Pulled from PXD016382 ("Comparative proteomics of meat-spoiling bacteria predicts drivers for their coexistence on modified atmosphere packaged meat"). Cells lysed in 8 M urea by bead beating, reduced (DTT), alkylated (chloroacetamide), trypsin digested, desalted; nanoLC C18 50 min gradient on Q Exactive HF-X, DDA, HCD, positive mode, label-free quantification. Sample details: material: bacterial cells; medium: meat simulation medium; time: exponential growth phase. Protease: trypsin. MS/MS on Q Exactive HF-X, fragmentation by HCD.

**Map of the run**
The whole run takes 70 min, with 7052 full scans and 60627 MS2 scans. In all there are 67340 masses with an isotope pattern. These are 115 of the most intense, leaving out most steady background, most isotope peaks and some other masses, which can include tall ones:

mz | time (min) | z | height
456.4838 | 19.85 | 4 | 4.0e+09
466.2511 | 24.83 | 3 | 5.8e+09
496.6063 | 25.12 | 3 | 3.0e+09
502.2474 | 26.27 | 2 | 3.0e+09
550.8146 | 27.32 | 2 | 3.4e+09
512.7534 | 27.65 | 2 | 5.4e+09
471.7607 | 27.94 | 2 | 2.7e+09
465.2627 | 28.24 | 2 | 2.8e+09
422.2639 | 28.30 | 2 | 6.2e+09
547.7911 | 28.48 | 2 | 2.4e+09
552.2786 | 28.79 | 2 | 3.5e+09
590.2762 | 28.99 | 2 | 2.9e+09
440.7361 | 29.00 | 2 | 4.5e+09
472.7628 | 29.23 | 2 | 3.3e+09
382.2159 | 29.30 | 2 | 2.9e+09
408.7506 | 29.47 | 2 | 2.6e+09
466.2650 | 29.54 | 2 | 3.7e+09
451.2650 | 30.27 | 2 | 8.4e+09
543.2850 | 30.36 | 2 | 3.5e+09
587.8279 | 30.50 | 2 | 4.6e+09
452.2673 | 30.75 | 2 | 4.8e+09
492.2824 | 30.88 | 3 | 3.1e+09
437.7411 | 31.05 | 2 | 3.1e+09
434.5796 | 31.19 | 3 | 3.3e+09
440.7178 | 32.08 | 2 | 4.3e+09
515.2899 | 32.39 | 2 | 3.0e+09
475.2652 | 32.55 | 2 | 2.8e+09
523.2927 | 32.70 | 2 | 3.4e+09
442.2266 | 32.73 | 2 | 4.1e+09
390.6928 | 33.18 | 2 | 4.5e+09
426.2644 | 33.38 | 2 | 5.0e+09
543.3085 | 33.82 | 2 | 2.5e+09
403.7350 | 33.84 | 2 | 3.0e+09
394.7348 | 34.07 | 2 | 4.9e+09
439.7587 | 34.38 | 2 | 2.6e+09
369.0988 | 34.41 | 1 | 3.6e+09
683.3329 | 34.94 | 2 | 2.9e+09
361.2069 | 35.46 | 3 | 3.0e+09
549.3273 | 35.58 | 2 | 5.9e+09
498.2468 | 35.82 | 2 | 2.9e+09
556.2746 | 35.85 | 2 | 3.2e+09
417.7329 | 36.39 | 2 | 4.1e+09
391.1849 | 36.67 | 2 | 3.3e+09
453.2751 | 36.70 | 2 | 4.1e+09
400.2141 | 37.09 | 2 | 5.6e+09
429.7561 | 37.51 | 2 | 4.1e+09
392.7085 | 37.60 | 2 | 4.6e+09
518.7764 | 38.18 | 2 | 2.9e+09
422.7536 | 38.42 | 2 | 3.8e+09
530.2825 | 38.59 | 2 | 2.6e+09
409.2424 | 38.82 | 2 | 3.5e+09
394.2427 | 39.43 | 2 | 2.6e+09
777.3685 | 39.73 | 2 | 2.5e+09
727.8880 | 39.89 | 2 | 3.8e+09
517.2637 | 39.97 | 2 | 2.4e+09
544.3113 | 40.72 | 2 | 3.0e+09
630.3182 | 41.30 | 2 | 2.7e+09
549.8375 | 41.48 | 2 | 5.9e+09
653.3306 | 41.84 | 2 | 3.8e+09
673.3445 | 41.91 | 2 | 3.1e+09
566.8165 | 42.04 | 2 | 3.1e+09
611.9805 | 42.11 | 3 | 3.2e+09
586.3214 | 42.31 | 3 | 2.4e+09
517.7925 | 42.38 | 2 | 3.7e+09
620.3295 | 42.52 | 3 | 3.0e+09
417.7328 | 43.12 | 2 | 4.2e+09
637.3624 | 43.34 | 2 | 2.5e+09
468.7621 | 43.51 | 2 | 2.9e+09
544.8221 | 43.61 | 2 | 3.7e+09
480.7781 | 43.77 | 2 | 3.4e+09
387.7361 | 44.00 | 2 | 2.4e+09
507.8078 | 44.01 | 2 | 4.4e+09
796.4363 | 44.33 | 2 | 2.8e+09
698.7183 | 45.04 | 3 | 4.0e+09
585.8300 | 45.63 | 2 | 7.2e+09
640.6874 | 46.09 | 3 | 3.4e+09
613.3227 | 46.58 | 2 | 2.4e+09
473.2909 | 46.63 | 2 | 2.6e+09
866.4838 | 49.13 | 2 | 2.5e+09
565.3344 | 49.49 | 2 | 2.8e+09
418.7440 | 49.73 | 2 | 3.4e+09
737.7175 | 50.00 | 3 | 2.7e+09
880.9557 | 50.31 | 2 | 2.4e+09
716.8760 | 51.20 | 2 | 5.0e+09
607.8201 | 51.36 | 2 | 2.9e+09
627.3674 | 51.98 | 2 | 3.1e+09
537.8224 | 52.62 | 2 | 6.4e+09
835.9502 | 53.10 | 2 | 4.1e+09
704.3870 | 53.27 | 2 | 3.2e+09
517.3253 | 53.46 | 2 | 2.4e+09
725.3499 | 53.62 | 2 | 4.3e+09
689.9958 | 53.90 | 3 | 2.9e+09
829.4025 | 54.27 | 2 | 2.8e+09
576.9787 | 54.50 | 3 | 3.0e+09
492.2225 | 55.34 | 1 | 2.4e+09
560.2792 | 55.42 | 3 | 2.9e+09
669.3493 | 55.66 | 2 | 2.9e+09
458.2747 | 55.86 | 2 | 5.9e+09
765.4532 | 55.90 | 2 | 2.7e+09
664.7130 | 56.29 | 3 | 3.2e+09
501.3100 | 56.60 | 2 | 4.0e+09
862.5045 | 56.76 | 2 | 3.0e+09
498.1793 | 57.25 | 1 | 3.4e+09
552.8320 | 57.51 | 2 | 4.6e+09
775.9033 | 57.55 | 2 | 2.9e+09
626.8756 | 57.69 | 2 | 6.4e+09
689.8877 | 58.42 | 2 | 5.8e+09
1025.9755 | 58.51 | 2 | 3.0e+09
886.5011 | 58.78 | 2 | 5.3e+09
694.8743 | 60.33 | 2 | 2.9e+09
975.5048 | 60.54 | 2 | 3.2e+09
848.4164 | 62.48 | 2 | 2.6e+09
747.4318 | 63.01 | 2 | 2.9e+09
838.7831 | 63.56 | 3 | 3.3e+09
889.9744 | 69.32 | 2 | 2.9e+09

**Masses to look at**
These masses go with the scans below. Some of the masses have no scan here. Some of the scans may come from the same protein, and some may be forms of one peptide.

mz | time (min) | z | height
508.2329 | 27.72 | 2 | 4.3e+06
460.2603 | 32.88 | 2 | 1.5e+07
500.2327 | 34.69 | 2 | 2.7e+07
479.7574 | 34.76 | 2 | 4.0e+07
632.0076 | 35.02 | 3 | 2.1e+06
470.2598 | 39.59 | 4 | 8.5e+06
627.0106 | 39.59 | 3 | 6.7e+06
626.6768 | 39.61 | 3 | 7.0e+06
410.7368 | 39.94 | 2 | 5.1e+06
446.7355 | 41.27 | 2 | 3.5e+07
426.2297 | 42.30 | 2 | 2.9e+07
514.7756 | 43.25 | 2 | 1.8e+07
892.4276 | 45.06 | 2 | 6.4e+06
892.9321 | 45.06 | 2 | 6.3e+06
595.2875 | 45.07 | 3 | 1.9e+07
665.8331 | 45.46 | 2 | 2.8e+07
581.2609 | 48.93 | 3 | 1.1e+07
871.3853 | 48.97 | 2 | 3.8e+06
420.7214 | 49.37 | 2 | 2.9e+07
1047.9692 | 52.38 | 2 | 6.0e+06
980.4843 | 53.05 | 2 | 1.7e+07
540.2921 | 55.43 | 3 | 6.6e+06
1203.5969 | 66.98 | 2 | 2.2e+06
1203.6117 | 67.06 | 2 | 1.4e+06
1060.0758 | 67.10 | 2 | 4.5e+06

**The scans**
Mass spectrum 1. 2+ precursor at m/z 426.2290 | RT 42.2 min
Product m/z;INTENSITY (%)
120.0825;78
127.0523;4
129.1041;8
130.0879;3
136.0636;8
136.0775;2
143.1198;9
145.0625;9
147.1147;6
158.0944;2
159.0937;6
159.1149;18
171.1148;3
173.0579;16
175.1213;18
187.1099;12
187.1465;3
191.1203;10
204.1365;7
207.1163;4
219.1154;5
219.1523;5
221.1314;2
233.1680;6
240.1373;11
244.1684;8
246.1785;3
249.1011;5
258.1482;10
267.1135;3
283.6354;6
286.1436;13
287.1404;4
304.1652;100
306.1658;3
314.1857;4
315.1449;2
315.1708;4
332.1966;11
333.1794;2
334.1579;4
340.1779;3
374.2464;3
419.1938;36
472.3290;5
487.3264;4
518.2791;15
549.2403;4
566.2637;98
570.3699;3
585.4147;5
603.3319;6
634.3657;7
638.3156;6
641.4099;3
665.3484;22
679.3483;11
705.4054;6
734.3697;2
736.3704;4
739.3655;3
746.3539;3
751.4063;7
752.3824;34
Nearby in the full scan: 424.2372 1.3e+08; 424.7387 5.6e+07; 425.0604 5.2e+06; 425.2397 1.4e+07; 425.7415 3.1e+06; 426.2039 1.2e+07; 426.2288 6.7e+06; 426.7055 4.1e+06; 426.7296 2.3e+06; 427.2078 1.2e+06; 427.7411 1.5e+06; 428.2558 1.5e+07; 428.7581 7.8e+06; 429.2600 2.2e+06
Interpretation: VSFWQGK, 99%
Peak identities: {"F immonium": 120.08, "y6": 752.38, "y5": 665.35, "a2": 159.11, "y4": 518.28, "b2": 187.11, "y3": 332.20, "y1-18": 129.10, "y2": 204.14, "y1": 147.11, "W immonium": 159.09, "y3-17": 315.17, "y3-18": 314.19, "y1-17": 130.09, "y5^2+": 333.18, "y6-18": 734.37}
Probable second peptide in the scan: DGLFDER/2 at m/z 426.20, with b2 173.06, y1 175.12, b3 286.14, y2 304.17, y3 419.19, y4 566.26, y5 679.35, y6 736.37

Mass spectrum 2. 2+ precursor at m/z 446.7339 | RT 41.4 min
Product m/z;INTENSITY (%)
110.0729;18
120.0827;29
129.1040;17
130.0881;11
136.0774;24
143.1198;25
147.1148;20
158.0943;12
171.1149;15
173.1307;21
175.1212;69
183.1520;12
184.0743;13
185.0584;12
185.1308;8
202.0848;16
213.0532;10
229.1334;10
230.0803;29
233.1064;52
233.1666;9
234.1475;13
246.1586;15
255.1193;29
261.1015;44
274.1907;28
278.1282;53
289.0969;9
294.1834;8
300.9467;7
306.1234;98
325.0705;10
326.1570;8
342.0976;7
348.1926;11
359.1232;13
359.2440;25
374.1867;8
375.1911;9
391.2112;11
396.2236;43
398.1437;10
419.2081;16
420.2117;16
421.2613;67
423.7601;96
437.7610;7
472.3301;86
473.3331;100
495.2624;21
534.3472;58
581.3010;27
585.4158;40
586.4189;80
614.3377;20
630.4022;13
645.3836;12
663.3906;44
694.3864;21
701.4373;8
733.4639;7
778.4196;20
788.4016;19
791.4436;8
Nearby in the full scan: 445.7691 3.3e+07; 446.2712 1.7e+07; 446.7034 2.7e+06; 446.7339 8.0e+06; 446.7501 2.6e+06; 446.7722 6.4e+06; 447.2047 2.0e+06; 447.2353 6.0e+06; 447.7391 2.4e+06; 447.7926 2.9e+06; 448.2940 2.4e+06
Interpretation: NDELFVR, 99%
Peak identities: {"y1": 175.12, "y3": 421.26, "y4": 534.35, "y5": 663.39, "b2": 230.08, "F immonium": 120.08, "y2": 274.19, "y6": 778.42, "a2": 202.08, "b3": 359.12, "y5-18": 645.38, "y1-17": 158.09, "b2-17": 213.05, "b3-17": 342.10}

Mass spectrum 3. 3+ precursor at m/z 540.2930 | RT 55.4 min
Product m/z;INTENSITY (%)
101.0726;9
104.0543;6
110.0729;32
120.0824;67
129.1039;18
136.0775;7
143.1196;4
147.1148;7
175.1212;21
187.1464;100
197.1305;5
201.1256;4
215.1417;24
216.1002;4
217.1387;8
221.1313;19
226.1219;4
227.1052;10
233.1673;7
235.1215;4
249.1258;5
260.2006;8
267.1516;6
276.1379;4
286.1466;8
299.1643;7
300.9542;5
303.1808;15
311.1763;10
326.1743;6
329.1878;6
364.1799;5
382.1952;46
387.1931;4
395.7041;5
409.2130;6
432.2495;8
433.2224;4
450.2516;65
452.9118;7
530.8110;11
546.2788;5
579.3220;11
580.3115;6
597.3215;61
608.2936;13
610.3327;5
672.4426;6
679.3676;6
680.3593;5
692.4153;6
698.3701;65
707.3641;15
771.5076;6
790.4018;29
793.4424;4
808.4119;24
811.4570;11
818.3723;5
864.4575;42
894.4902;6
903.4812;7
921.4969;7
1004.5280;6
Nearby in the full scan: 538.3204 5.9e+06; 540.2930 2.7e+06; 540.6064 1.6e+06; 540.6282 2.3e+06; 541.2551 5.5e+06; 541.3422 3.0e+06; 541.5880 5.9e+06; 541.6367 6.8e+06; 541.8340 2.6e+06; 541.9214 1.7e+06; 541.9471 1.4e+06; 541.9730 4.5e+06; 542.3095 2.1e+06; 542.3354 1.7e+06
Interpretation: MLHPEVTLTFFQR, 99%
Peak identities: {"TL-28 internal": 187.15, "F immonium": 120.08, "y5": 698.37, "y3": 450.25, "y4": 597.32, "b3": 382.20, "H immonium": 110.07, "b7-18": 790.40, "b7": 808.41, "TL internal": 215.14, "y1": 175.12, "TF-28 internal": 221.13, "b6": 707.36, "y2": 303.18, "b5": 608.29, "y6": 811.46, "PE internal": 227.11, "Q immonium": 101.07, "a2": 217.14, "b8-18": 903.48, "b8": 921.50, "y4^2+": 299.16, "PEV internal": 326.17, "b9-18": 1004.53, "a6": 679.37, "M immonium": 104.05, "y7-18": 894.49, "b7-18^2+": 395.70, "TF internal": 249.13, "y10-18^2+": 610.33, "TL-18 internal": 197.13, "y5-18": 680.36, "HP internal": 235.12, "y6-18": 793.44, "FQ internal": 276.14, "y3-17": 433.22, "VT internal": 201.13}

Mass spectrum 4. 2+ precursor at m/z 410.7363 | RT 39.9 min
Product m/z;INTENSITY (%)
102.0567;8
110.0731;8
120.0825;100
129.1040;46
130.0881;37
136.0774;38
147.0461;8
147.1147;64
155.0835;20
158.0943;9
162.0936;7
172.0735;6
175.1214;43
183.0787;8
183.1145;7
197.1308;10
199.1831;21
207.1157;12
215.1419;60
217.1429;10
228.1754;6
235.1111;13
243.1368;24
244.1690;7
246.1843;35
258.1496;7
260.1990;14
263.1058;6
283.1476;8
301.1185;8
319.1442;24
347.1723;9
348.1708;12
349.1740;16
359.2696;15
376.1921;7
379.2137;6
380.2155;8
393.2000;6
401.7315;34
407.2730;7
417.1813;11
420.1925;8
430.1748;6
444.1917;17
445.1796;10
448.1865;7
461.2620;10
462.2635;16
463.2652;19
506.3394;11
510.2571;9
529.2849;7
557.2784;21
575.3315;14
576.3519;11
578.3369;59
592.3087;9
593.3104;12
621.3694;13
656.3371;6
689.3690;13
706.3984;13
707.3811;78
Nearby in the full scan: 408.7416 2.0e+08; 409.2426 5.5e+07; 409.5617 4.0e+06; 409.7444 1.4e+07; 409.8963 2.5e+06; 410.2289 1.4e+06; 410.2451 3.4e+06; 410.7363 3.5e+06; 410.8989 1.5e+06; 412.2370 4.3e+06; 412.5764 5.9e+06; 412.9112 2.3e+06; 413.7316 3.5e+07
Interpretation: IEGNFLK, 99%
Peak identities: {"F immonium": 120.08, "y6": 707.38, "y1": 147.11, "a2": 215.14, "y5": 578.34, "y1-18": 129.10, "y1-17": 130.09, "precursor-18^2+": 401.73, "GNF internal": 319.14, "b2": 243.14, "y2": 260.20, "y6-18": 689.37, "EGN internal": 301.12, "E immonium": 102.06, "y3": 407.27, "EGNF internal": 448.19, "GN internal": 172.07}

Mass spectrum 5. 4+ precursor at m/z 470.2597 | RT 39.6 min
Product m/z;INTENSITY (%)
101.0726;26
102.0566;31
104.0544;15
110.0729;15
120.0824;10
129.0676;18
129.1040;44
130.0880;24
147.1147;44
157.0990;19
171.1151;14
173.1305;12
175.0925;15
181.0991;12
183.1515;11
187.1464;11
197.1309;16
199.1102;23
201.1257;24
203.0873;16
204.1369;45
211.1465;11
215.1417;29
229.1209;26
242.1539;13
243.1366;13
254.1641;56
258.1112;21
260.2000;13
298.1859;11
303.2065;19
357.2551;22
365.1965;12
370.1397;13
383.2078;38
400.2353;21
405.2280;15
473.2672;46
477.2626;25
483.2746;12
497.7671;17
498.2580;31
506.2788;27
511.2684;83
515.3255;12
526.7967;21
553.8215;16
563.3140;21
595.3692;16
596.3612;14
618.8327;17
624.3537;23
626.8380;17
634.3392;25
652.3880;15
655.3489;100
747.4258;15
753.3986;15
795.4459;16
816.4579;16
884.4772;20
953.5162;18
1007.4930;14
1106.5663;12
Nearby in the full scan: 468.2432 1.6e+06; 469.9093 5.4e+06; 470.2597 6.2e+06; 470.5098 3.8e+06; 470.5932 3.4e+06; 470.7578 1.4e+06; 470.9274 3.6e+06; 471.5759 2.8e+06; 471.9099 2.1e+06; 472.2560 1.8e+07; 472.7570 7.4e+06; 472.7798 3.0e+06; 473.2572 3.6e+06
Interpretation: RPEQLEIQTMHGTPLK, 99%
Peak identities: {"b4": 511.27, "b2": 254.16, "y1-18": 129.10, "y1": 147.11, "b3": 383.21, "E immonium": 102.06, "y9-17^2+": 498.26, "Q immonium": 101.07, "y1-17": 130.09, "b5": 624.35, "y3": 357.26, "y10^2+": 563.31, "y8": 884.48, "y11-18^2+": 618.83, "H immonium": 110.07, "M immonium": 104.05, "y6": 652.39, "b6": 753.40, "a5": 596.36, "y2": 260.20, "a4": 483.27, "y5": 515.33, "b3-18": 365.20}
Probable second peptide in the scan: VGAEVHDGDILVGK/3 at m/z 470.26, with b2 157.10, y2 204.14, y3 303.21, y8 816.46, y9 953.52, b11 1106.57

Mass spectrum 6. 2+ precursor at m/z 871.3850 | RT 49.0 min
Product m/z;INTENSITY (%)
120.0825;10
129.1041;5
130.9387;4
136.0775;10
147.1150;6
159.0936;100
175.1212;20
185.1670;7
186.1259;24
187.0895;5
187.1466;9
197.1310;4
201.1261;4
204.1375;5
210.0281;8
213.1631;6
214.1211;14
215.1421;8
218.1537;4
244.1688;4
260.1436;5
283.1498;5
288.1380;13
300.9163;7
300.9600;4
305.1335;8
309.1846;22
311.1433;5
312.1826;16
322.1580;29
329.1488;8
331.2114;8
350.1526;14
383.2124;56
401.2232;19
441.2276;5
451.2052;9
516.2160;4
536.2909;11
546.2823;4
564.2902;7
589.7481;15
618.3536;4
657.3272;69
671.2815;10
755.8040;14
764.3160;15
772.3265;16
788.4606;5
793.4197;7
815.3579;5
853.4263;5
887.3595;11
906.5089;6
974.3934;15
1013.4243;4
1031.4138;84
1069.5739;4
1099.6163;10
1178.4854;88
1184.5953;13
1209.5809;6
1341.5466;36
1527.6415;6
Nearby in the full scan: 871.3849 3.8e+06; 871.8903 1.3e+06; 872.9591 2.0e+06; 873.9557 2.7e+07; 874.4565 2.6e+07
Interpretation: LTWYFGSDDSEEHR, 99%
Peak identities: {"W immonium": 159.09, "y10": 1178.49, "y9": 1031.41, "b3-18": 383.21, "y11": 1341.55, "WY-28 internal": 322.16, "y1": 175.12, "b3": 401.22, "y2": 312.18, "y6": 772.33, "y10^2+": 589.75, "y8": 974.39, "y12^2+": 764.32, "y12-17^2+": 755.80, "WY internal": 350.15, "TW internal": 288.14, "y7": 887.36, "a4": 536.29, "y11^2+": 671.28, "F immonium": 120.08, "Y immonium": 136.08, "a2": 187.15, "TWY internal": 451.21, "b2": 215.14, "b4": 564.29, "y12": 1527.64, "y3": 441.23, "TW-28 internal": 260.14, "YF-28 internal": 283.15, "YF internal": 311.14, "b4-18": 546.28, "b2-18": 197.13, "y9^2+": 516.22}

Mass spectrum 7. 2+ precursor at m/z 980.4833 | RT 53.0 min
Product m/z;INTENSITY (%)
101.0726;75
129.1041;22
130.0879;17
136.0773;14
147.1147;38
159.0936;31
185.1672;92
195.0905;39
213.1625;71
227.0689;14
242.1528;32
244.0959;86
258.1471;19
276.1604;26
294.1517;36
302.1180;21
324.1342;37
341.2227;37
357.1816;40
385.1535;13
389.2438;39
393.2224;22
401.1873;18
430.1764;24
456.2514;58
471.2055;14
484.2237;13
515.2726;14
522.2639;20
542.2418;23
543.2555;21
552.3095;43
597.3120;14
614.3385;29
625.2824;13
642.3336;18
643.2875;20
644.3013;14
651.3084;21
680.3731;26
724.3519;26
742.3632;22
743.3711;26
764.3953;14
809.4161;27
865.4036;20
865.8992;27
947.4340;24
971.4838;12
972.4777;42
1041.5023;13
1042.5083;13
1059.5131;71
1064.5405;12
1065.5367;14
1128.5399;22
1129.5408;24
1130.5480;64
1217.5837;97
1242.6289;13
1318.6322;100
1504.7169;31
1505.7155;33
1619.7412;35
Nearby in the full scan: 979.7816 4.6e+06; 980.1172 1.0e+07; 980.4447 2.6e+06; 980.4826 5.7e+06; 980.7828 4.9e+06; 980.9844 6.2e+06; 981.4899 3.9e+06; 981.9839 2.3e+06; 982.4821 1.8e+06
Interpretation: VLQDWTSASYEQYLEK, 99%
Peak identities: {"y11": 1318.63, "y10": 1217.58, "a2": 185.17, "QD internal": 244.10, "Q immonium": 101.07, "y8": 1059.51, "b2": 213.16, "y9": 1130.55, "b4": 456.25, "y4": 552.31, "y7": 972.48, "LQD internal": 357.18, "y3": 389.24, "y1": 147.11, "b3": 341.22, "y13": 1619.74, "y12 13C": 1505.72, "LQ internal": 242.15, "y12": 1504.72, "W immonium": 159.09, "a5": 614.34, "y6": 809.42, "y14-17^2+": 865.90, "y5": 680.37, "y2": 276.16, "QDW internal": 430.18, "y1-18": 129.10, "y11-17^2+": 651.31, "DW internal": 302.12, "y14-18^2+": 865.40, "y2-18": 258.15, "b5": 642.33, "y1-17": 130.09, "Y immonium": 136.08, "y8-18 13C": 1042.51, "y8-18": 1041.50, "precursor-18^2+": 971.48}

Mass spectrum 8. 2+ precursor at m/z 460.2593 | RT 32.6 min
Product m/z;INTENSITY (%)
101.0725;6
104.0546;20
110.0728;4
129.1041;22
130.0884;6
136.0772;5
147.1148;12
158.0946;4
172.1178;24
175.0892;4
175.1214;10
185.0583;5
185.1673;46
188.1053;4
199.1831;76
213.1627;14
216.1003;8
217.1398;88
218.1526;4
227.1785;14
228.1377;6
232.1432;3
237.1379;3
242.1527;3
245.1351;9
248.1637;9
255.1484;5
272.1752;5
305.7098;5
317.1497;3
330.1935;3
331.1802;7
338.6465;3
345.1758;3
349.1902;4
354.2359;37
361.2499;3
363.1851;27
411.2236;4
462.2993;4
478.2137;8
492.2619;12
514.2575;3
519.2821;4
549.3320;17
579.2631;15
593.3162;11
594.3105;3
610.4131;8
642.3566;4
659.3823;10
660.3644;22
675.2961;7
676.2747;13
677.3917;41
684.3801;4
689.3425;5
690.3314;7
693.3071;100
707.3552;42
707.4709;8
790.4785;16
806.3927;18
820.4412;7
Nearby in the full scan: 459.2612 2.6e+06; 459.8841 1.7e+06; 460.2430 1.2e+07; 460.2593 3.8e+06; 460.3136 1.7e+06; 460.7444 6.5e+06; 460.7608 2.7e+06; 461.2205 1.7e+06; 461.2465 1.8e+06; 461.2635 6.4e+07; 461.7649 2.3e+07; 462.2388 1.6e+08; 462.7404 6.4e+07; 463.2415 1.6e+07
Interpretation: VLNTGYPR, 99%
Peak identities: {"a2": 185.17, "y6": 707.36, "b2": 213.16, "y4": 492.26, "y5": 593.32, "y1": 175.12, "y6-17": 690.33, "y7": 820.44, "Y immonium": 136.08, "y2": 272.18, "y6-18": 689.34, "y2-17": 255.15, "y1-17": 158.09, "y6-18^2+": 345.18}
Probable second peptide in the scan: IINTDMGR/2 at m/z 460.24, with b2 227.18, y2 232.14, y3 363.19, y4 478.21, y5 579.26, y6 693.31, y7 806.39

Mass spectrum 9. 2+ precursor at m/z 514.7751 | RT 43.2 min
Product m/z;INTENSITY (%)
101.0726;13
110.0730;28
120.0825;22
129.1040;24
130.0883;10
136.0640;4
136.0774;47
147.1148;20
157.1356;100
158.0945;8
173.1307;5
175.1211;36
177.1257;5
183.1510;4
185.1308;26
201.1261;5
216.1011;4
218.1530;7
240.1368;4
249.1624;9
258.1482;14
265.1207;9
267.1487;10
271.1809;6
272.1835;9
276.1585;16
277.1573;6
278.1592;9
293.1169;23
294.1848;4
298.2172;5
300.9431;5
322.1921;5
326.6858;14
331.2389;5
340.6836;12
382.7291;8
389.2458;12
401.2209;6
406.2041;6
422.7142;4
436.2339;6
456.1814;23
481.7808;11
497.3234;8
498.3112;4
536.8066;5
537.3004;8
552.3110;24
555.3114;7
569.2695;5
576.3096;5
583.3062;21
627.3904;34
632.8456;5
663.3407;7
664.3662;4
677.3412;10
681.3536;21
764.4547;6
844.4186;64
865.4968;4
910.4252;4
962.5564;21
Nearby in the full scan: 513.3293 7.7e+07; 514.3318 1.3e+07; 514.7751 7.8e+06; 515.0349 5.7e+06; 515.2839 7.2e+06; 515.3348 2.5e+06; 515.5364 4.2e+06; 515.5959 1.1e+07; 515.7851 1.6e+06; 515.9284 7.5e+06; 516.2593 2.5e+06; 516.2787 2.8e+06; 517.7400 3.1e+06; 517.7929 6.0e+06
Interpretation: ALYEYIEK, 99%
Peak identities: {"a2": 157.14, "y6": 844.42, "Y immonium": 136.08, "b2": 185.13, "y4": 552.31, "y1-18": 129.10, "YE internal": 293.12, "YEY internal": 456.18, "y5": 681.35, "y1": 147.11, "y2": 276.16, "y2-18": 258.15, "y3": 389.25, "y1-17": 130.09, "LY-28 internal": 249.16, "YE-28 internal": 265.12, "y5-18": 663.34, "LY internal": 277.16, "LYE internal": 406.20, "LYEY internal": 569.27, "y6^2+": 422.71}

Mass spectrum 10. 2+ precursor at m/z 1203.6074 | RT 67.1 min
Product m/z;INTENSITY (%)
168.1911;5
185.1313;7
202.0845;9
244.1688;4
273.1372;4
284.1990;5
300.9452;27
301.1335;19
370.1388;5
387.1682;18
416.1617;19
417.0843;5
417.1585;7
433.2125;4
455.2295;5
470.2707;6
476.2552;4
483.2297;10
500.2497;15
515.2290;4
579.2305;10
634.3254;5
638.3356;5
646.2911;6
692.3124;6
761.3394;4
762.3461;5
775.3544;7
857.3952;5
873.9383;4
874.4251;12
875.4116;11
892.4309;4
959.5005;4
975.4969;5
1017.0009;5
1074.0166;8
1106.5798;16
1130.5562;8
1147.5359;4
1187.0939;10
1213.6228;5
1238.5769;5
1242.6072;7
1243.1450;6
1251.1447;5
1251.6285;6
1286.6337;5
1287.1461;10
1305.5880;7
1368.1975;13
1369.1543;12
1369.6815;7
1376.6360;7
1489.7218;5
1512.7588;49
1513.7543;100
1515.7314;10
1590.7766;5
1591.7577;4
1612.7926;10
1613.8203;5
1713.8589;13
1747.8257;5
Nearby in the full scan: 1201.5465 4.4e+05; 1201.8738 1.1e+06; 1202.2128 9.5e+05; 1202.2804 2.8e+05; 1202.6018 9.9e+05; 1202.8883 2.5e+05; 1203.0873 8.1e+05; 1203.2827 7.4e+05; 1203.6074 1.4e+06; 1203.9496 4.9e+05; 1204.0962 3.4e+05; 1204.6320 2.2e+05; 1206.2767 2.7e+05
Interpretation: NWDYLTVPSDYVAEIAASAYR with an M+2 precursor, 90%
Peak identities: {"y14 13C": 1513.75, "y14": 1512.76, "b2": 301.13, "b3": 416.16, "b7-18": 874.43, "b7-17": 875.41, "b4": 579.23, "b6-18": 775.35, "b5": 692.31, "y6": 638.34, "a2": 273.14, "b7": 892.43}

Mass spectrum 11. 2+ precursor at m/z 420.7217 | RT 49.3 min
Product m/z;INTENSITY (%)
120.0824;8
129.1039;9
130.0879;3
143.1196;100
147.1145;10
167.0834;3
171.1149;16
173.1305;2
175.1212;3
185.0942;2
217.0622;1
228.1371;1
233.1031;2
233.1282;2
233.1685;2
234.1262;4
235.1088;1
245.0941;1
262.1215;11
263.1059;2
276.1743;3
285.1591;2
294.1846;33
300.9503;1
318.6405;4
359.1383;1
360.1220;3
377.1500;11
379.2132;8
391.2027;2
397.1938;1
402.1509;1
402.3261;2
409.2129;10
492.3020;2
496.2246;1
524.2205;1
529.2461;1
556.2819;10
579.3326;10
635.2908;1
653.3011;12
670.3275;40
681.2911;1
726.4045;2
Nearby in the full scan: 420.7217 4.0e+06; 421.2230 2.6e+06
Interpretation: GLNFDFK, 99%
Peak identities: {"a2": 143.12, "y5": 670.33, "y2": 294.18, "b2": 171.11, "y5-17": 653.30, "NF internal": 262.12, "NFD internal": 377.15, "y4": 556.28, "y3": 409.21, "y1": 147.11, "y1-18": 129.10, "F immonium": 120.08, "NF-28 internal": 234.13, "y1-17": 130.09, "y2-18": 276.17, "b3": 285.16, "FD internal": 263.11, "y3-18": 391.20, "NFDF internal": 524.22, "FD-28 internal": 235.11, "LN internal": 228.14, "b5-18": 529.25}

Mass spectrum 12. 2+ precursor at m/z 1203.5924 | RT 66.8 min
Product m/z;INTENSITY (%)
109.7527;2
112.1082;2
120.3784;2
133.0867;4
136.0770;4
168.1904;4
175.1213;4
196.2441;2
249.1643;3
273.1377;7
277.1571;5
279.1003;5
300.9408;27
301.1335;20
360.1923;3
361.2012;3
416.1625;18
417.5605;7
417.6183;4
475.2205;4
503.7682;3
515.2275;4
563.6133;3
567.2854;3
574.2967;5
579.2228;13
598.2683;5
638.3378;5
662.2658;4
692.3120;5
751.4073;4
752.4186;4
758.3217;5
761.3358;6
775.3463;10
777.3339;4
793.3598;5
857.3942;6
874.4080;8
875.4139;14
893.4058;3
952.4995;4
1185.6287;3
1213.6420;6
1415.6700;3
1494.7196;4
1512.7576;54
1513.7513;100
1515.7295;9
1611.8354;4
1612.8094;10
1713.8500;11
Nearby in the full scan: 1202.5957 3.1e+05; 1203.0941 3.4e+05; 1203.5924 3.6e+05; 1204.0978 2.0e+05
Interpretation: NWDYLTVPSDYVAEIAASAYR with an M+2 precursor, 99%
Peak identities: {"y14 13C": 1513.75, "y14": 1512.76, "b2": 301.13, "b3": 416.16, "b7-17": 875.41, "b4": 579.22, "b6-18": 775.35, "b7-18": 874.41, "a2": 273.14, "y11": 1213.64, "b6": 793.36, "b5": 692.31, "y6": 638.34, "Y immonium": 136.08, "y1": 175.12, "y14-18": 1494.72, "y7": 751.41, "y15": 1611.84, "y5": 567.29, "y13": 1415.67}

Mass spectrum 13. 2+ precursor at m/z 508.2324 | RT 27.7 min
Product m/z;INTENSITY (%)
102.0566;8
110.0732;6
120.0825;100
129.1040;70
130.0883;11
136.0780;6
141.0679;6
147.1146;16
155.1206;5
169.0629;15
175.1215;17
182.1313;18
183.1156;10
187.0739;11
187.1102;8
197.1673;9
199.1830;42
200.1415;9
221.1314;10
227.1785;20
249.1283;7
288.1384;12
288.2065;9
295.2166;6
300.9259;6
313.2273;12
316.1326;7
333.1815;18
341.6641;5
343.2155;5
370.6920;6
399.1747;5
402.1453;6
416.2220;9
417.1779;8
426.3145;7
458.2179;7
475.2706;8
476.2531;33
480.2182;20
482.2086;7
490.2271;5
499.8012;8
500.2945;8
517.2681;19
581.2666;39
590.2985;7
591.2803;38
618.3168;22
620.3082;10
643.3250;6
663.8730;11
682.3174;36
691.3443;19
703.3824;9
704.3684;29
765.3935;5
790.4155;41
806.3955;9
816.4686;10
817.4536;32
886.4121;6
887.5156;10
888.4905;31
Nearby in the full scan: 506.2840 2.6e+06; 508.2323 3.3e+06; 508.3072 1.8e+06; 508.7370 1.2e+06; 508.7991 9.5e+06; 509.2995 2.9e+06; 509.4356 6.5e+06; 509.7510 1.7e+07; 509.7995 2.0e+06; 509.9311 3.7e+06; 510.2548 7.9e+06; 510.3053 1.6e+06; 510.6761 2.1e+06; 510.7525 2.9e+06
Interpretation: EGFTTM(ox)GEK, 99%
Peak identities: {"F immonium": 120.08, "y1-18": 129.10, "y5": 581.27, "y6": 682.32, "y6-64": 618.32, "y4": 480.22, "y5-64": 517.27, "y3": 333.18, "y1": 147.11, "b2-18": 169.06, "y1-17": 130.09, "b2": 187.07, "y4-64": 416.22, "b4-18": 417.18, "a1": 102.06, "b3-18": 316.13, "y8": 886.41, "y7-64": 765.39, "y6^2+": 341.66}
Probable second peptide in the scan: KAILNTAER/2 at m/z 508.30, with y1 175.12, b2 200.14, b3 313.23, b4 426.31, y4 476.25, y5 590.30, y6 703.38, y7 816.47

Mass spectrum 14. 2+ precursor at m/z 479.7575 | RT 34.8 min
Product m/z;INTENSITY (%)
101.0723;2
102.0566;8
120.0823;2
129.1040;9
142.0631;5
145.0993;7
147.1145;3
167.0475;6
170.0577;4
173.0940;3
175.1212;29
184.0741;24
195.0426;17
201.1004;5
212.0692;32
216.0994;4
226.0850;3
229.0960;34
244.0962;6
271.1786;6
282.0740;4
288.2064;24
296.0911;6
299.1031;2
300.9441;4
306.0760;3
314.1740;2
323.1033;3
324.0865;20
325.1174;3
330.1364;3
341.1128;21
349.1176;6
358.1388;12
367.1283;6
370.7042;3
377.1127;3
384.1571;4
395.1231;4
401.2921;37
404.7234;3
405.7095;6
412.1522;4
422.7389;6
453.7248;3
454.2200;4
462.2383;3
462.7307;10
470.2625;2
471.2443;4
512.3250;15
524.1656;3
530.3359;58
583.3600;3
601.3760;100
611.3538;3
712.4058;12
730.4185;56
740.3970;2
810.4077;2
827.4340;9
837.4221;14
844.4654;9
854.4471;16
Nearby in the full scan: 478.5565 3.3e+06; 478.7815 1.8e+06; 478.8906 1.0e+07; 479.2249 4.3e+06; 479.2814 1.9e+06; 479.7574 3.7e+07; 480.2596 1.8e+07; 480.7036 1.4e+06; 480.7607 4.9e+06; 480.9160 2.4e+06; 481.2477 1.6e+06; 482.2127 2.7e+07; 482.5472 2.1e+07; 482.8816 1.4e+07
Interpretation: NNEAEILR, 99%
Peak identities: {"y5": 601.38, "y4": 530.34, "y6": 730.42, "y3": 401.29, "b2": 229.10, "b2-17": 212.07, "y1": 175.12, "y2": 288.21, "b3-17": 341.11, "y4-18": 512.33, "b3": 358.14, "y6-18": 712.41, "y7": 844.47, "y7-17": 827.43, "E immonium": 102.06, "NE internal": 244.10, "y7^2+": 422.74, "y2-17": 271.18, "a2": 201.10, "NE-28 internal": 216.10, "b4-17": 412.15, "precursor-17^2+": 471.24, "y5-18": 583.36, "NE-18 internal": 226.09, "EAE internal": 330.14, "AEI internal": 314.17}

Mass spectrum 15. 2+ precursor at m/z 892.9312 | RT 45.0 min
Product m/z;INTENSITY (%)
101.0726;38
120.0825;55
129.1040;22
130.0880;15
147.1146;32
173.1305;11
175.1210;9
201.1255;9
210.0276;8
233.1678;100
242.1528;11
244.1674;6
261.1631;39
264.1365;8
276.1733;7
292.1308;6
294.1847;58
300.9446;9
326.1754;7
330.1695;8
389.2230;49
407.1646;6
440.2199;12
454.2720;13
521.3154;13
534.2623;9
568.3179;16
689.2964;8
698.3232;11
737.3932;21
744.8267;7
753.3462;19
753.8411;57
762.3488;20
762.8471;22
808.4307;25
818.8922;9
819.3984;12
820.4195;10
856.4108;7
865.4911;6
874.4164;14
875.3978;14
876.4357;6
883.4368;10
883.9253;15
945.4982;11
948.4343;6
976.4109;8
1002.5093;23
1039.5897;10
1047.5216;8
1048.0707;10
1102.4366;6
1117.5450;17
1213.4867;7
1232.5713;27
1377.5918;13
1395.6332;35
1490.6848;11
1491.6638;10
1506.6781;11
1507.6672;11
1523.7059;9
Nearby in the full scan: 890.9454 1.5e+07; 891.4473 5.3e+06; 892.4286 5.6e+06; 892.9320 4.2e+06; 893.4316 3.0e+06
Interpretation: FIQYDDGHASENIFK with an M+1 precursor, 99%
Peak identities: {"a2": 233.17, "y2": 294.18, "y13-17^2+": 753.84, "F immonium": 120.08, "b3": 389.22, "b2": 261.16, "Q immonium": 101.07, "y12": 1395.63, "y1": 147.11, "y11": 1232.57, "y7": 808.43, "y9": 1002.51, "y13^2+ 13C": 762.85, "y1-18": 129.10, "y6": 737.39, "y13^2+": 762.35, "y13-18^2+": 753.35, "y10": 1117.55, "precursor-17^2+": 883.93, "y1-17": 130.09, "b12": 1377.59, "y4": 521.32, "y14^2+ 13C": 819.40, "y13-17": 1506.68, "y8": 945.50, "y12^2+": 698.32, "b13": 1490.68, "IQ internal": 242.15, "y14^2+": 818.89, "y13": 1523.71, "QY-28 internal": 264.14, "b12^2+": 689.30, "y2-18": 276.17, "QYD internal": 407.16, "QY internal": 292.13}

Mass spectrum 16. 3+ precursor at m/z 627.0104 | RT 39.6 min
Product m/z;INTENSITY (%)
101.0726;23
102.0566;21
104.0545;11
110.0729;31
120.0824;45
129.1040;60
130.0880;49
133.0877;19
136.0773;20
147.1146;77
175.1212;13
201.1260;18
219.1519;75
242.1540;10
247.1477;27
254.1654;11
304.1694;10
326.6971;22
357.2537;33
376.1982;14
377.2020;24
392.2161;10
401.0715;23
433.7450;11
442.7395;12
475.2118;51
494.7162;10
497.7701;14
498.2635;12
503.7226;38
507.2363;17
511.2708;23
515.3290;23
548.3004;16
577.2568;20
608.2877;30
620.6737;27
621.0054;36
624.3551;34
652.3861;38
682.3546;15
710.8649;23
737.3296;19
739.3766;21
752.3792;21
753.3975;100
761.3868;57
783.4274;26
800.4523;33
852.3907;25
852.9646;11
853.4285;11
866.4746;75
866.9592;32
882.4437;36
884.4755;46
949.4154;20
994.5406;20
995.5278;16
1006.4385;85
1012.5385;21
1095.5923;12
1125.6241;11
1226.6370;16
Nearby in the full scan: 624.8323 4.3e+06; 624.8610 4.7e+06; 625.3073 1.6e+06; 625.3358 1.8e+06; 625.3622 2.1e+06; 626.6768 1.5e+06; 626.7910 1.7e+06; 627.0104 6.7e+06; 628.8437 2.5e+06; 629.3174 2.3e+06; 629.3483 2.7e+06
Interpretation: RPEQLEIQTMHGTPLK with an M+1 precursor, 98%
Peak identities: {"b6": 753.40, "y1": 147.11, "b7": 866.47, "y1-18": 129.10, "b13^2+": 761.39, "y1-17": 130.09, "y8": 884.48, "y6": 652.39, "precursor-17^3+": 621.01, "b5": 624.36, "y3": 357.25, "H immonium": 110.07, "precursor-18^3+": 620.67, "y7": 783.43, "b6^2+": 377.20, "b4": 511.27, "y5": 515.33, "Q immonium": 101.07, "b12^2+": 710.86, "y6^2+": 326.70, "E immonium": 102.06, "b13-18^2+": 752.38, "y9": 1012.54, "b8": 994.54, "b9^2+": 548.30, "b10": 1226.64, "b11^2+": 682.35, "b8^2+": 497.77, "y9-17^2+": 498.26, "b9": 1095.59, "y8^2+": 442.74, "b2": 254.17, "b7^2+": 433.75, "M immonium": 104.05, "y10": 1125.62, "y7^2+": 392.22, "QL internal": 242.15, "b5-17^2+": 304.17}

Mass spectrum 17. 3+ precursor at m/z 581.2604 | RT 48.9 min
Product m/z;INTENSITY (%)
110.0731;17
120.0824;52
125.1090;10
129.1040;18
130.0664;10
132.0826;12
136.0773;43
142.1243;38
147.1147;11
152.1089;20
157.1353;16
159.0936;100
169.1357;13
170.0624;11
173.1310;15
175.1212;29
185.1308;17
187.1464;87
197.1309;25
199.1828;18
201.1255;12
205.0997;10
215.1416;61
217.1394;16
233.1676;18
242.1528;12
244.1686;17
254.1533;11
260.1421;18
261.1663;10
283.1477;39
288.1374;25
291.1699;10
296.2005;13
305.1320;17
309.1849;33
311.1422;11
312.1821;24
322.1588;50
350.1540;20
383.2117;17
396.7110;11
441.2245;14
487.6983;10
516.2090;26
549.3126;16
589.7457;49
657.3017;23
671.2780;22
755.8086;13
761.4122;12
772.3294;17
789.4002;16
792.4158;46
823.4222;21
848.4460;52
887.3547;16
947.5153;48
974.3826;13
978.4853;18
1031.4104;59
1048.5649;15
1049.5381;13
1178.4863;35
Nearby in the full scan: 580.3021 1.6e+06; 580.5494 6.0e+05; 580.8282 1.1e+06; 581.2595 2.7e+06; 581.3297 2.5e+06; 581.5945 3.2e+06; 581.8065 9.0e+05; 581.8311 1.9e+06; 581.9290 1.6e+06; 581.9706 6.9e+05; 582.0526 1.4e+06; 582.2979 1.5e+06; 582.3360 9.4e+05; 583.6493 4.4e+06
The same neutral mass as scan 6, at another charge and at about the same time. Recurring here: that scan's y6, y7, y8, y9, y9^2+, y10, y10^2+ and y11^2+.
Interpretation: LTWYFGSDDSEEHR, 99%
Peak identities: {"W immonium": 159.09, "a2": 187.15, "b2": 215.14, "y9": 1031.41, "F immonium": 120.08, "WY-28 internal": 322.16, "y10^2+": 589.75, "Y immonium": 136.08, "YF-28 internal": 283.15, "y10": 1178.49, "y1": 175.12, "y9^2+": 516.21, "TW internal": 288.14, "b2-18": 197.13, "y2": 312.18, "y5": 657.30, "y11^2+": 671.28, "WY internal": 350.15, "TW-28 internal": 260.14, "b3-18": 383.21, "y6": 772.33, "H immonium": 110.07, "y7": 887.35, "y3": 441.22, "y8": 974.38, "y12-17^2+": 755.81, "YF internal": 311.14, "y8^2+": 487.70, "FG internal": 205.10}
Probable second peptide in the scan: LTVSDLELSGK/2 at m/z 581.33, with y1 147.11, y3 291.17, y7 761.41, y8 848.45, y9 947.52, y10 1048.56

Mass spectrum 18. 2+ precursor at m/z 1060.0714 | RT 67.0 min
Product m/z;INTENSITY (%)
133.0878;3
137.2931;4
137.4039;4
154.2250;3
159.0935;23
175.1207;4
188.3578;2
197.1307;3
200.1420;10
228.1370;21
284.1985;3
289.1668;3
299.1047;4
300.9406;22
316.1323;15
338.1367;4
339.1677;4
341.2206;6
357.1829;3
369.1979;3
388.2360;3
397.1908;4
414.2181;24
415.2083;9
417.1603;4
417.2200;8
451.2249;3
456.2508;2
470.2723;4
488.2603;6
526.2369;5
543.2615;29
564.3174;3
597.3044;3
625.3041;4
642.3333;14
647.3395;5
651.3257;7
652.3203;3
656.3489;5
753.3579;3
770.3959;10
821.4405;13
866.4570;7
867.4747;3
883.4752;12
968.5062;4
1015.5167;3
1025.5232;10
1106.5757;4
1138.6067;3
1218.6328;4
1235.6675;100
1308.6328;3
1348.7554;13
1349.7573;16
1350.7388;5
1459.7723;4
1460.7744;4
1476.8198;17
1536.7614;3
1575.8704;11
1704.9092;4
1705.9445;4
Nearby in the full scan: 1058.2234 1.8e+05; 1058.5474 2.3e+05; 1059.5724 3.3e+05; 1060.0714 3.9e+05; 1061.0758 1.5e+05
Interpretation: NLWEVQLPLGFGLYAQNR with an M+1 precursor, 99%
Peak identities: {"y11": 1235.67, "b4": 543.26, "b3": 414.22, "W immonium": 159.09, "b2": 228.14, "y13": 1476.82, "y12 13C": 1349.76, "WE internal": 316.13, "b5": 642.33, "y12": 1348.76, "y7": 821.44, "b7": 883.48, "y14": 1575.87, "y9": 1025.52, "b6": 770.40, "a2": 200.14, "y3": 417.22, "y5": 651.33, "b7-17": 866.46, "y4": 488.26, "VQL internal": 341.22, "b4-17": 526.24, "y15": 1704.91, "y13-17 13C": 1460.77, "b5-17": 625.30, "EVQ-18 internal": 339.17, "y11-17": 1218.63, "y13-17": 1459.77, "y8": 968.51, "b3-17": 397.19, "y1": 175.12, "y2": 289.17, "y10": 1138.61, "b6-17": 753.36, "EVQ internal": 357.18}

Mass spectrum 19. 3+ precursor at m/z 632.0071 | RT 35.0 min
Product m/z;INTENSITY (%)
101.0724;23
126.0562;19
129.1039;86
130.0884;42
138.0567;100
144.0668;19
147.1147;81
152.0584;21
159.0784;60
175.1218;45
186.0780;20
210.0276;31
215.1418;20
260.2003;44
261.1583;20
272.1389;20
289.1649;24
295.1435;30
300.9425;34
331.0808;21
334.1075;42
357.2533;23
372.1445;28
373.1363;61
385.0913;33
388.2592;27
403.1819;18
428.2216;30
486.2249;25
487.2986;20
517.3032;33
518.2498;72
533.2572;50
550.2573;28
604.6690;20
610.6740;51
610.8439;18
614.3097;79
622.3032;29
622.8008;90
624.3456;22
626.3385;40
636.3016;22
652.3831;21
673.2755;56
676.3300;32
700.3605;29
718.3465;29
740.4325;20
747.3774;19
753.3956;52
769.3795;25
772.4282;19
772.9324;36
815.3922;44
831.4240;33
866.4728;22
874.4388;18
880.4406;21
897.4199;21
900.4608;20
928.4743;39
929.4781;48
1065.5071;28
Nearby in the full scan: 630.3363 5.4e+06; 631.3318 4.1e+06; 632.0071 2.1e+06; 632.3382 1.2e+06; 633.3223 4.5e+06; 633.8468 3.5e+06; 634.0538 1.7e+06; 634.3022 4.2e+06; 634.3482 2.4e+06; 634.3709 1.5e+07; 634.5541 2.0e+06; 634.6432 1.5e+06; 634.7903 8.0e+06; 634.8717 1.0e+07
Against scan 5, the neutral mass is about 15.99 Da heavier. Shared peaks include that scan's b5, b6, y1, y2, y3 and y6. Moved by the same mass: that scan's y8 to 900.46.
Interpretation: RPEQLEIQTM(ox)HGTPLK, 99%
Peak identities: {"y1-18": 129.10, "y1": 147.11, "b6": 753.40, "precursor-64^3+": 610.67, "y2": 260.20, "y1-17": 130.09, "precursor-17^3+": 626.34, "b13^2+": 769.38, "Q immonium": 101.07, "y3": 357.25, "b7": 866.47, "b5": 624.35, "y6": 652.38, "y8": 900.46, "b15^2+": 874.44}

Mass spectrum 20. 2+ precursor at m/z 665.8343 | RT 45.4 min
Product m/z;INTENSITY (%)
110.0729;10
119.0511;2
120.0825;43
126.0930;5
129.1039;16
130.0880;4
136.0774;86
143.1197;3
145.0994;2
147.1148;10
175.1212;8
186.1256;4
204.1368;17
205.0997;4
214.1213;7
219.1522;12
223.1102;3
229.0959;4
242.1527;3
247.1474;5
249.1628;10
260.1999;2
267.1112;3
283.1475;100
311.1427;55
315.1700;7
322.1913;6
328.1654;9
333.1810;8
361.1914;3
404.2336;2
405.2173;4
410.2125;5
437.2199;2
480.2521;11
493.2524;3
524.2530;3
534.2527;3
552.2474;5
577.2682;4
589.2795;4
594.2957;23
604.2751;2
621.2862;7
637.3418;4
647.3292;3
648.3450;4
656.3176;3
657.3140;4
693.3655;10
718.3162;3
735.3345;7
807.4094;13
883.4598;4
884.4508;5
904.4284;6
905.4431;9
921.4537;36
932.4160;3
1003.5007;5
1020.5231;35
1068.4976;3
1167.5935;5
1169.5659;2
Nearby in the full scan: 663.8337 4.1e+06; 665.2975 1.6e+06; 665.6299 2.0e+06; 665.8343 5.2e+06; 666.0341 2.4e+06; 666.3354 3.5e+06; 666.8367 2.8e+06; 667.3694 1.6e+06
Interpretation: YFVNNVNFEGK, 99%
Peak identities: {"a2": 283.15, "Y immonium": 136.08, "b2": 311.14, "F immonium": 120.08, "y8": 921.45, "y9": 1020.52, "y5": 594.30, "y2": 204.14, "y1-18": 129.10, "y7": 807.41, "FV-28 internal": 219.15, "y4": 480.25, "y6": 693.37, "y1": 147.11, "VNN internal": 328.17, "y3": 333.18, "VN internal": 214.12, "y3-18": 315.17, "y8-17": 904.43, "b3": 410.21, "y9-17": 1003.50, "FV internal": 247.15, "y10": 1167.59, "y1-17": 130.09, "y5-17": 577.27, "precursor-17^2+": 657.31, "NN internal": 229.10, "y2-18": 186.13, "b4": 524.25, "FVN internal": 361.19}

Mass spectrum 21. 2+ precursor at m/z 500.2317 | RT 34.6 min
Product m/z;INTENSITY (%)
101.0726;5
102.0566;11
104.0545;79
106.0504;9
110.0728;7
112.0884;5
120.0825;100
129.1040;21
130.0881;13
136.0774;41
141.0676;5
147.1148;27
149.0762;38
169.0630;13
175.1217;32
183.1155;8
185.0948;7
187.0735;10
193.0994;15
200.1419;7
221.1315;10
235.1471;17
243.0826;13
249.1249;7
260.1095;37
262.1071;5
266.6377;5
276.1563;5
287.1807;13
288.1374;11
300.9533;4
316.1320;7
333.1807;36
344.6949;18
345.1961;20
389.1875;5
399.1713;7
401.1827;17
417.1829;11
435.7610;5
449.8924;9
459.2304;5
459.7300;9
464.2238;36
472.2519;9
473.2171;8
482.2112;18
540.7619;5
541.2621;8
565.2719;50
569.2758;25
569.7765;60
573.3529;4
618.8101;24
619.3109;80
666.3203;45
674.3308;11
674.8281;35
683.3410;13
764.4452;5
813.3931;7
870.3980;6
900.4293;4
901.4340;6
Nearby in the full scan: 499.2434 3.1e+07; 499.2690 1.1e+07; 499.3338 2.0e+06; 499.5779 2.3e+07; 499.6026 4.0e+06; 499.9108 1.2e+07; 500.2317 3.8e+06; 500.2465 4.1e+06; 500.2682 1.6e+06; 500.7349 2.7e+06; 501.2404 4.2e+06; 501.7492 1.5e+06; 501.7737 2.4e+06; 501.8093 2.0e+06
Compared with scan 13, the neutral mass is about 16.00 Da lighter. Recurring here: that scan's b2, y1 and y3. Shifted by that mass: that scan's y4 to 464.22, y5 to 565.27, y6 to 666.32.
Interpretation: EGFTTMGEK, 99%
Peak identities: {"F immonium": 120.08, "M immonium": 104.05, "y5": 565.27, "y6": 666.32, "y3": 333.18, "y4": 464.22, "y1": 147.11, "y1-18": 129.10, "y1-17": 130.09, "b2-18": 169.06, "b4-18": 417.18, "a1": 102.06, "b2": 187.07, "b3-18": 316.13, "y7": 813.39, "y2": 276.16}

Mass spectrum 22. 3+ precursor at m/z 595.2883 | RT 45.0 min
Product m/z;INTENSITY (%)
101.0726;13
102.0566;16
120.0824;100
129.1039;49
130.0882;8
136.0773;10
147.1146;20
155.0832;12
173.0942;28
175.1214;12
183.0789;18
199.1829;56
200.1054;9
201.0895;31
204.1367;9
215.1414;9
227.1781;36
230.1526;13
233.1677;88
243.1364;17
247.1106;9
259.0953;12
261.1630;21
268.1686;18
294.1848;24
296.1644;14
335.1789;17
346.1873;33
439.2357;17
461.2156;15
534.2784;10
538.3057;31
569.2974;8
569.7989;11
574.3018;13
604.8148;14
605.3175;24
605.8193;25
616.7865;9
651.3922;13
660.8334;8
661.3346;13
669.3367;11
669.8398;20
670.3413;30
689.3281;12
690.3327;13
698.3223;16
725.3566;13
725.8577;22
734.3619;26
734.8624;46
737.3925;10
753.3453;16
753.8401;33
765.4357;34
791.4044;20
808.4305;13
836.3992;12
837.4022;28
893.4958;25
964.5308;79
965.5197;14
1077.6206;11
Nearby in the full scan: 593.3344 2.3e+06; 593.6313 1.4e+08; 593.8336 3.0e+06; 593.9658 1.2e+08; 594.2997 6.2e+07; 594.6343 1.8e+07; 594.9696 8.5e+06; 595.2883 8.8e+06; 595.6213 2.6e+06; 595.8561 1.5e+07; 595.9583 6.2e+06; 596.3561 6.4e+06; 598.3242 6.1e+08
Interpretation: FIQYDDGHASENIFK, 99%
Peak identities: {"F immonium": 120.08, "a2": 233.17, "y1-18": 129.10, "y13-17^2+": 753.84, "y2": 294.18, "b2": 261.16, "y7-17": 791.40, "y1": 147.11, "y13-18^2+": 753.35, "y12^2+": 698.32, "E immonium": 102.06, "Q immonium": 101.07, "y7": 808.43, "Y immonium": 136.08, "b4-18": 534.28, "y6": 737.39, "y11^2+": 616.79, "y3^2+": 204.14, "y1-17": 130.09}
Probable second peptide in the scan: ILAQNIVTYR/2 at m/z 595.86, with y1 175.12, b2 227.18, y3 439.24, y4 538.31, y5 651.39, y6 765.44, y7 893.50, y8 964.53, y9 1077.62

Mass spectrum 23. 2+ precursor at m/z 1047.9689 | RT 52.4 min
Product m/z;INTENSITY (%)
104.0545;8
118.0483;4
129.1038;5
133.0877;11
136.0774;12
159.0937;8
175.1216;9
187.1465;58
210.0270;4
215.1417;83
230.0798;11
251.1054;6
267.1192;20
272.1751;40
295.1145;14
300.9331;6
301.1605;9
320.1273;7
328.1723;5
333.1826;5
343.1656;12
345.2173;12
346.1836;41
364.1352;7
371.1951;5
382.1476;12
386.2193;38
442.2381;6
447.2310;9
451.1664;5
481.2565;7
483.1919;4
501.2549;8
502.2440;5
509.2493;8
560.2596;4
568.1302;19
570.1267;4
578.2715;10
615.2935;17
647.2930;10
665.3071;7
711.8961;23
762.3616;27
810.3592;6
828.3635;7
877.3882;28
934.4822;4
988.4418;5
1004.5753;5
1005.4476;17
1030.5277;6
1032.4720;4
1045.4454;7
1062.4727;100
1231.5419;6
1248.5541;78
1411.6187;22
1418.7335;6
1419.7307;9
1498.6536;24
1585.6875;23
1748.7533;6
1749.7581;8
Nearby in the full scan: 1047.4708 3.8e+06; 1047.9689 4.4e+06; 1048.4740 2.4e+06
Interpretation: TIMYSSYWGQDFNDNPR with an M+1 precursor, 99%
Peak identities: {"y9": 1062.47, "b2": 215.14, "y10": 1248.55, "a2": 187.15, "b3": 346.18, "y2": 272.18, "y3": 386.22, "y7": 877.39, "y6": 762.36, "y12": 1498.65, "y13": 1585.69, "y11": 1411.62, "MY-28 internal": 267.12, "y5": 615.29, "y8": 1005.45, "MY internal": 295.11, "MYS internal": 382.15, "Y immonium": 136.08, "ND internal": 230.08, "b5-18": 578.27, "y1": 175.12, "b4": 509.25, "W immonium": 159.09, "M immonium": 104.05, "y14 13C": 1749.76, "y9-17": 1045.45, "MYS-18 internal": 364.14, "a4": 481.26, "b7-18": 828.36, "b6-18": 665.31, "y14": 1748.75, "YS internal": 251.11, "b3-18": 328.17}

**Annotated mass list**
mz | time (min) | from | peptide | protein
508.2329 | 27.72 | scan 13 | EGFTTM(ox)GEK | Bifunctional glycosyltransferase family 2 protein/CDP-glycerol:glycerophosphate glycerophosphotransferase (A0AB35G1R0)
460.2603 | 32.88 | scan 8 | VLNTGYPR | Bifunctional glycosyltransferase family 2 protein/CDP-glycerol:glycerophosphate glycerophosphotransferase (A0AB35G1R0)
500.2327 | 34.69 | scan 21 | EGFTTMGEK | Bifunctional glycosyltransferase family 2 protein/CDP-glycerol:glycerophosphate glycerophosphotransferase (A0AB35G1R0)
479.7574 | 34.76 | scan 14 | NNEAEILR | Bifunctional glycosyltransferase family 2 protein/CDP-glycerol:glycerophosphate glycerophosphotransferase (A0AB35G1R0)
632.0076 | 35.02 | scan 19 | RPEQLEIQTM(ox)HGTPLK | Bifunctional glycosyltransferase family 2 protein/CDP-glycerol:glycerophosphate glycerophosphotransferase (A0AB35G1R0)
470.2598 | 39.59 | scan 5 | RPEQLEIQTMHGTPLK | Bifunctional glycosyltransferase family 2 protein/CDP-glycerol:glycerophosphate glycerophosphotransferase (A0AB35G1R0)
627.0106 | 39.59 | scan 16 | RPEQLEIQTMHGTPLK with an M+1 precursor | Bifunctional glycosyltransferase family 2 protein/CDP-glycerol:glycerophosphate glycerophosphotransferase (A0AB35G1R0)
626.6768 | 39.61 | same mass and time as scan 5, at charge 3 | RPEQLEIQTMHGTPLK | Bifunctional glycosyltransferase family 2 protein/CDP-glycerol:glycerophosphate glycerophosphotransferase (A0AB35G1R0)
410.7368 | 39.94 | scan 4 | IEGNFLK | Bifunctional glycosyltransferase family 2 protein/CDP-glycerol:glycerophosphate glycerophosphotransferase (A0AB35G1R0)
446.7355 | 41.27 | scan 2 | NDELFVR | Bifunctional glycosyltransferase family 2 protein/CDP-glycerol:glycerophosphate glycerophosphotransferase (A0AB35G1R0)
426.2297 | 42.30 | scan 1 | VSFWQGK | Bifunctional glycosyltransferase family 2 protein/CDP-glycerol:glycerophosphate glycerophosphotransferase (A0AB35G1R0)
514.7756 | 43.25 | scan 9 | ALYEYIEK | Bifunctional glycosyltransferase family 2 protein/CDP-glycerol:glycerophosphate glycerophosphotransferase (A0AB35G1R0)
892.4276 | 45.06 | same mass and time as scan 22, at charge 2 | FIQYDDGHASENIFK | Bifunctional glycosyltransferase family 2 protein/CDP-glycerol:glycerophosphate glycerophosphotransferase (A0AB35G1R0)
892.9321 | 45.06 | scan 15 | FIQYDDGHASENIFK with an M+1 precursor | Bifunctional glycosyltransferase family 2 protein/CDP-glycerol:glycerophosphate glycerophosphotransferase (A0AB35G1R0)
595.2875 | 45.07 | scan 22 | FIQYDDGHASENIFK | Bifunctional glycosyltransferase family 2 protein/CDP-glycerol:glycerophosphate glycerophosphotransferase (A0AB35G1R0)
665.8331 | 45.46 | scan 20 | YFVNNVNFEGK | Bifunctional glycosyltransferase family 2 protein/CDP-glycerol:glycerophosphate glycerophosphotransferase (A0AB35G1R0)
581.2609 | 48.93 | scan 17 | LTWYFGSDDSEEHR | Bifunctional glycosyltransferase family 2 protein/CDP-glycerol:glycerophosphate glycerophosphotransferase (A0AB35G1R0)
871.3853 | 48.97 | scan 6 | LTWYFGSDDSEEHR | Bifunctional glycosyltransferase family 2 protein/CDP-glycerol:glycerophosphate glycerophosphotransferase (A0AB35G1R0)
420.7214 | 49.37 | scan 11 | GLNFDFK | Bifunctional glycosyltransferase family 2 protein/CDP-glycerol:glycerophosphate glycerophosphotransferase (A0AB35G1R0)
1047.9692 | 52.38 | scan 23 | TIMYSSYWGQDFNDNPR with an M+1 precursor | Bifunctional glycosyltransferase family 2 protein/CDP-glycerol:glycerophosphate glycerophosphotransferase (A0AB35G1R0)
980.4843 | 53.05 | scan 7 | VLQDWTSASYEQYLEK | Bifunctional glycosyltransferase family 2 protein/CDP-glycerol:glycerophosphate glycerophosphotransferase (A0AB35G1R0)
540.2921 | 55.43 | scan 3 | MLHPEVTLTFFQR | Bifunctional glycosyltransferase family 2 protein/CDP-glycerol:glycerophosphate glycerophosphotransferase (A0AB35G1R0)
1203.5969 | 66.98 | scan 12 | NWDYLTVPSDYVAEIAASAYR with an M+2 precursor | Bifunctional glycosyltransferase family 2 protein/CDP-glycerol:glycerophosphate glycerophosphotransferase (A0AB35G1R0)
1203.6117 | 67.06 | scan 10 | NWDYLTVPSDYVAEIAASAYR with an M+2 precursor | Bifunctional glycosyltransferase family 2 protein/CDP-glycerol:glycerophosphate glycerophosphotransferase (A0AB35G1R0)
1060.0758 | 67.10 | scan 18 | NLWEVQLPLGFGLYAQNR with an M+1 precursor | Bifunctional glycosyltransferase family 2 protein/CDP-glycerol:glycerophosphate glycerophosphotransferase (A0AB35G1R0)

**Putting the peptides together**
- Scans 1, 2, 3, 4, 5, 6, 7, 8, 9, 10, 11, 12, 13, 14, 15, 16, 17, 18, 19, 20, 21, 22 and 23: 17 peptides of Bifunctional glycosyltransferase family 2 protein/CDP-glycerol:glycerophosphate glycerophosphotransferase (KII88_09650, A0AB35G1R0). These scans cover residues 716-722, 724-754, 780-793, 804-819, 832-856, 898-908, 913-928, 934-949, 952-972, 977-999, 1117-1123 and 1162-1176 of its 1184 residues.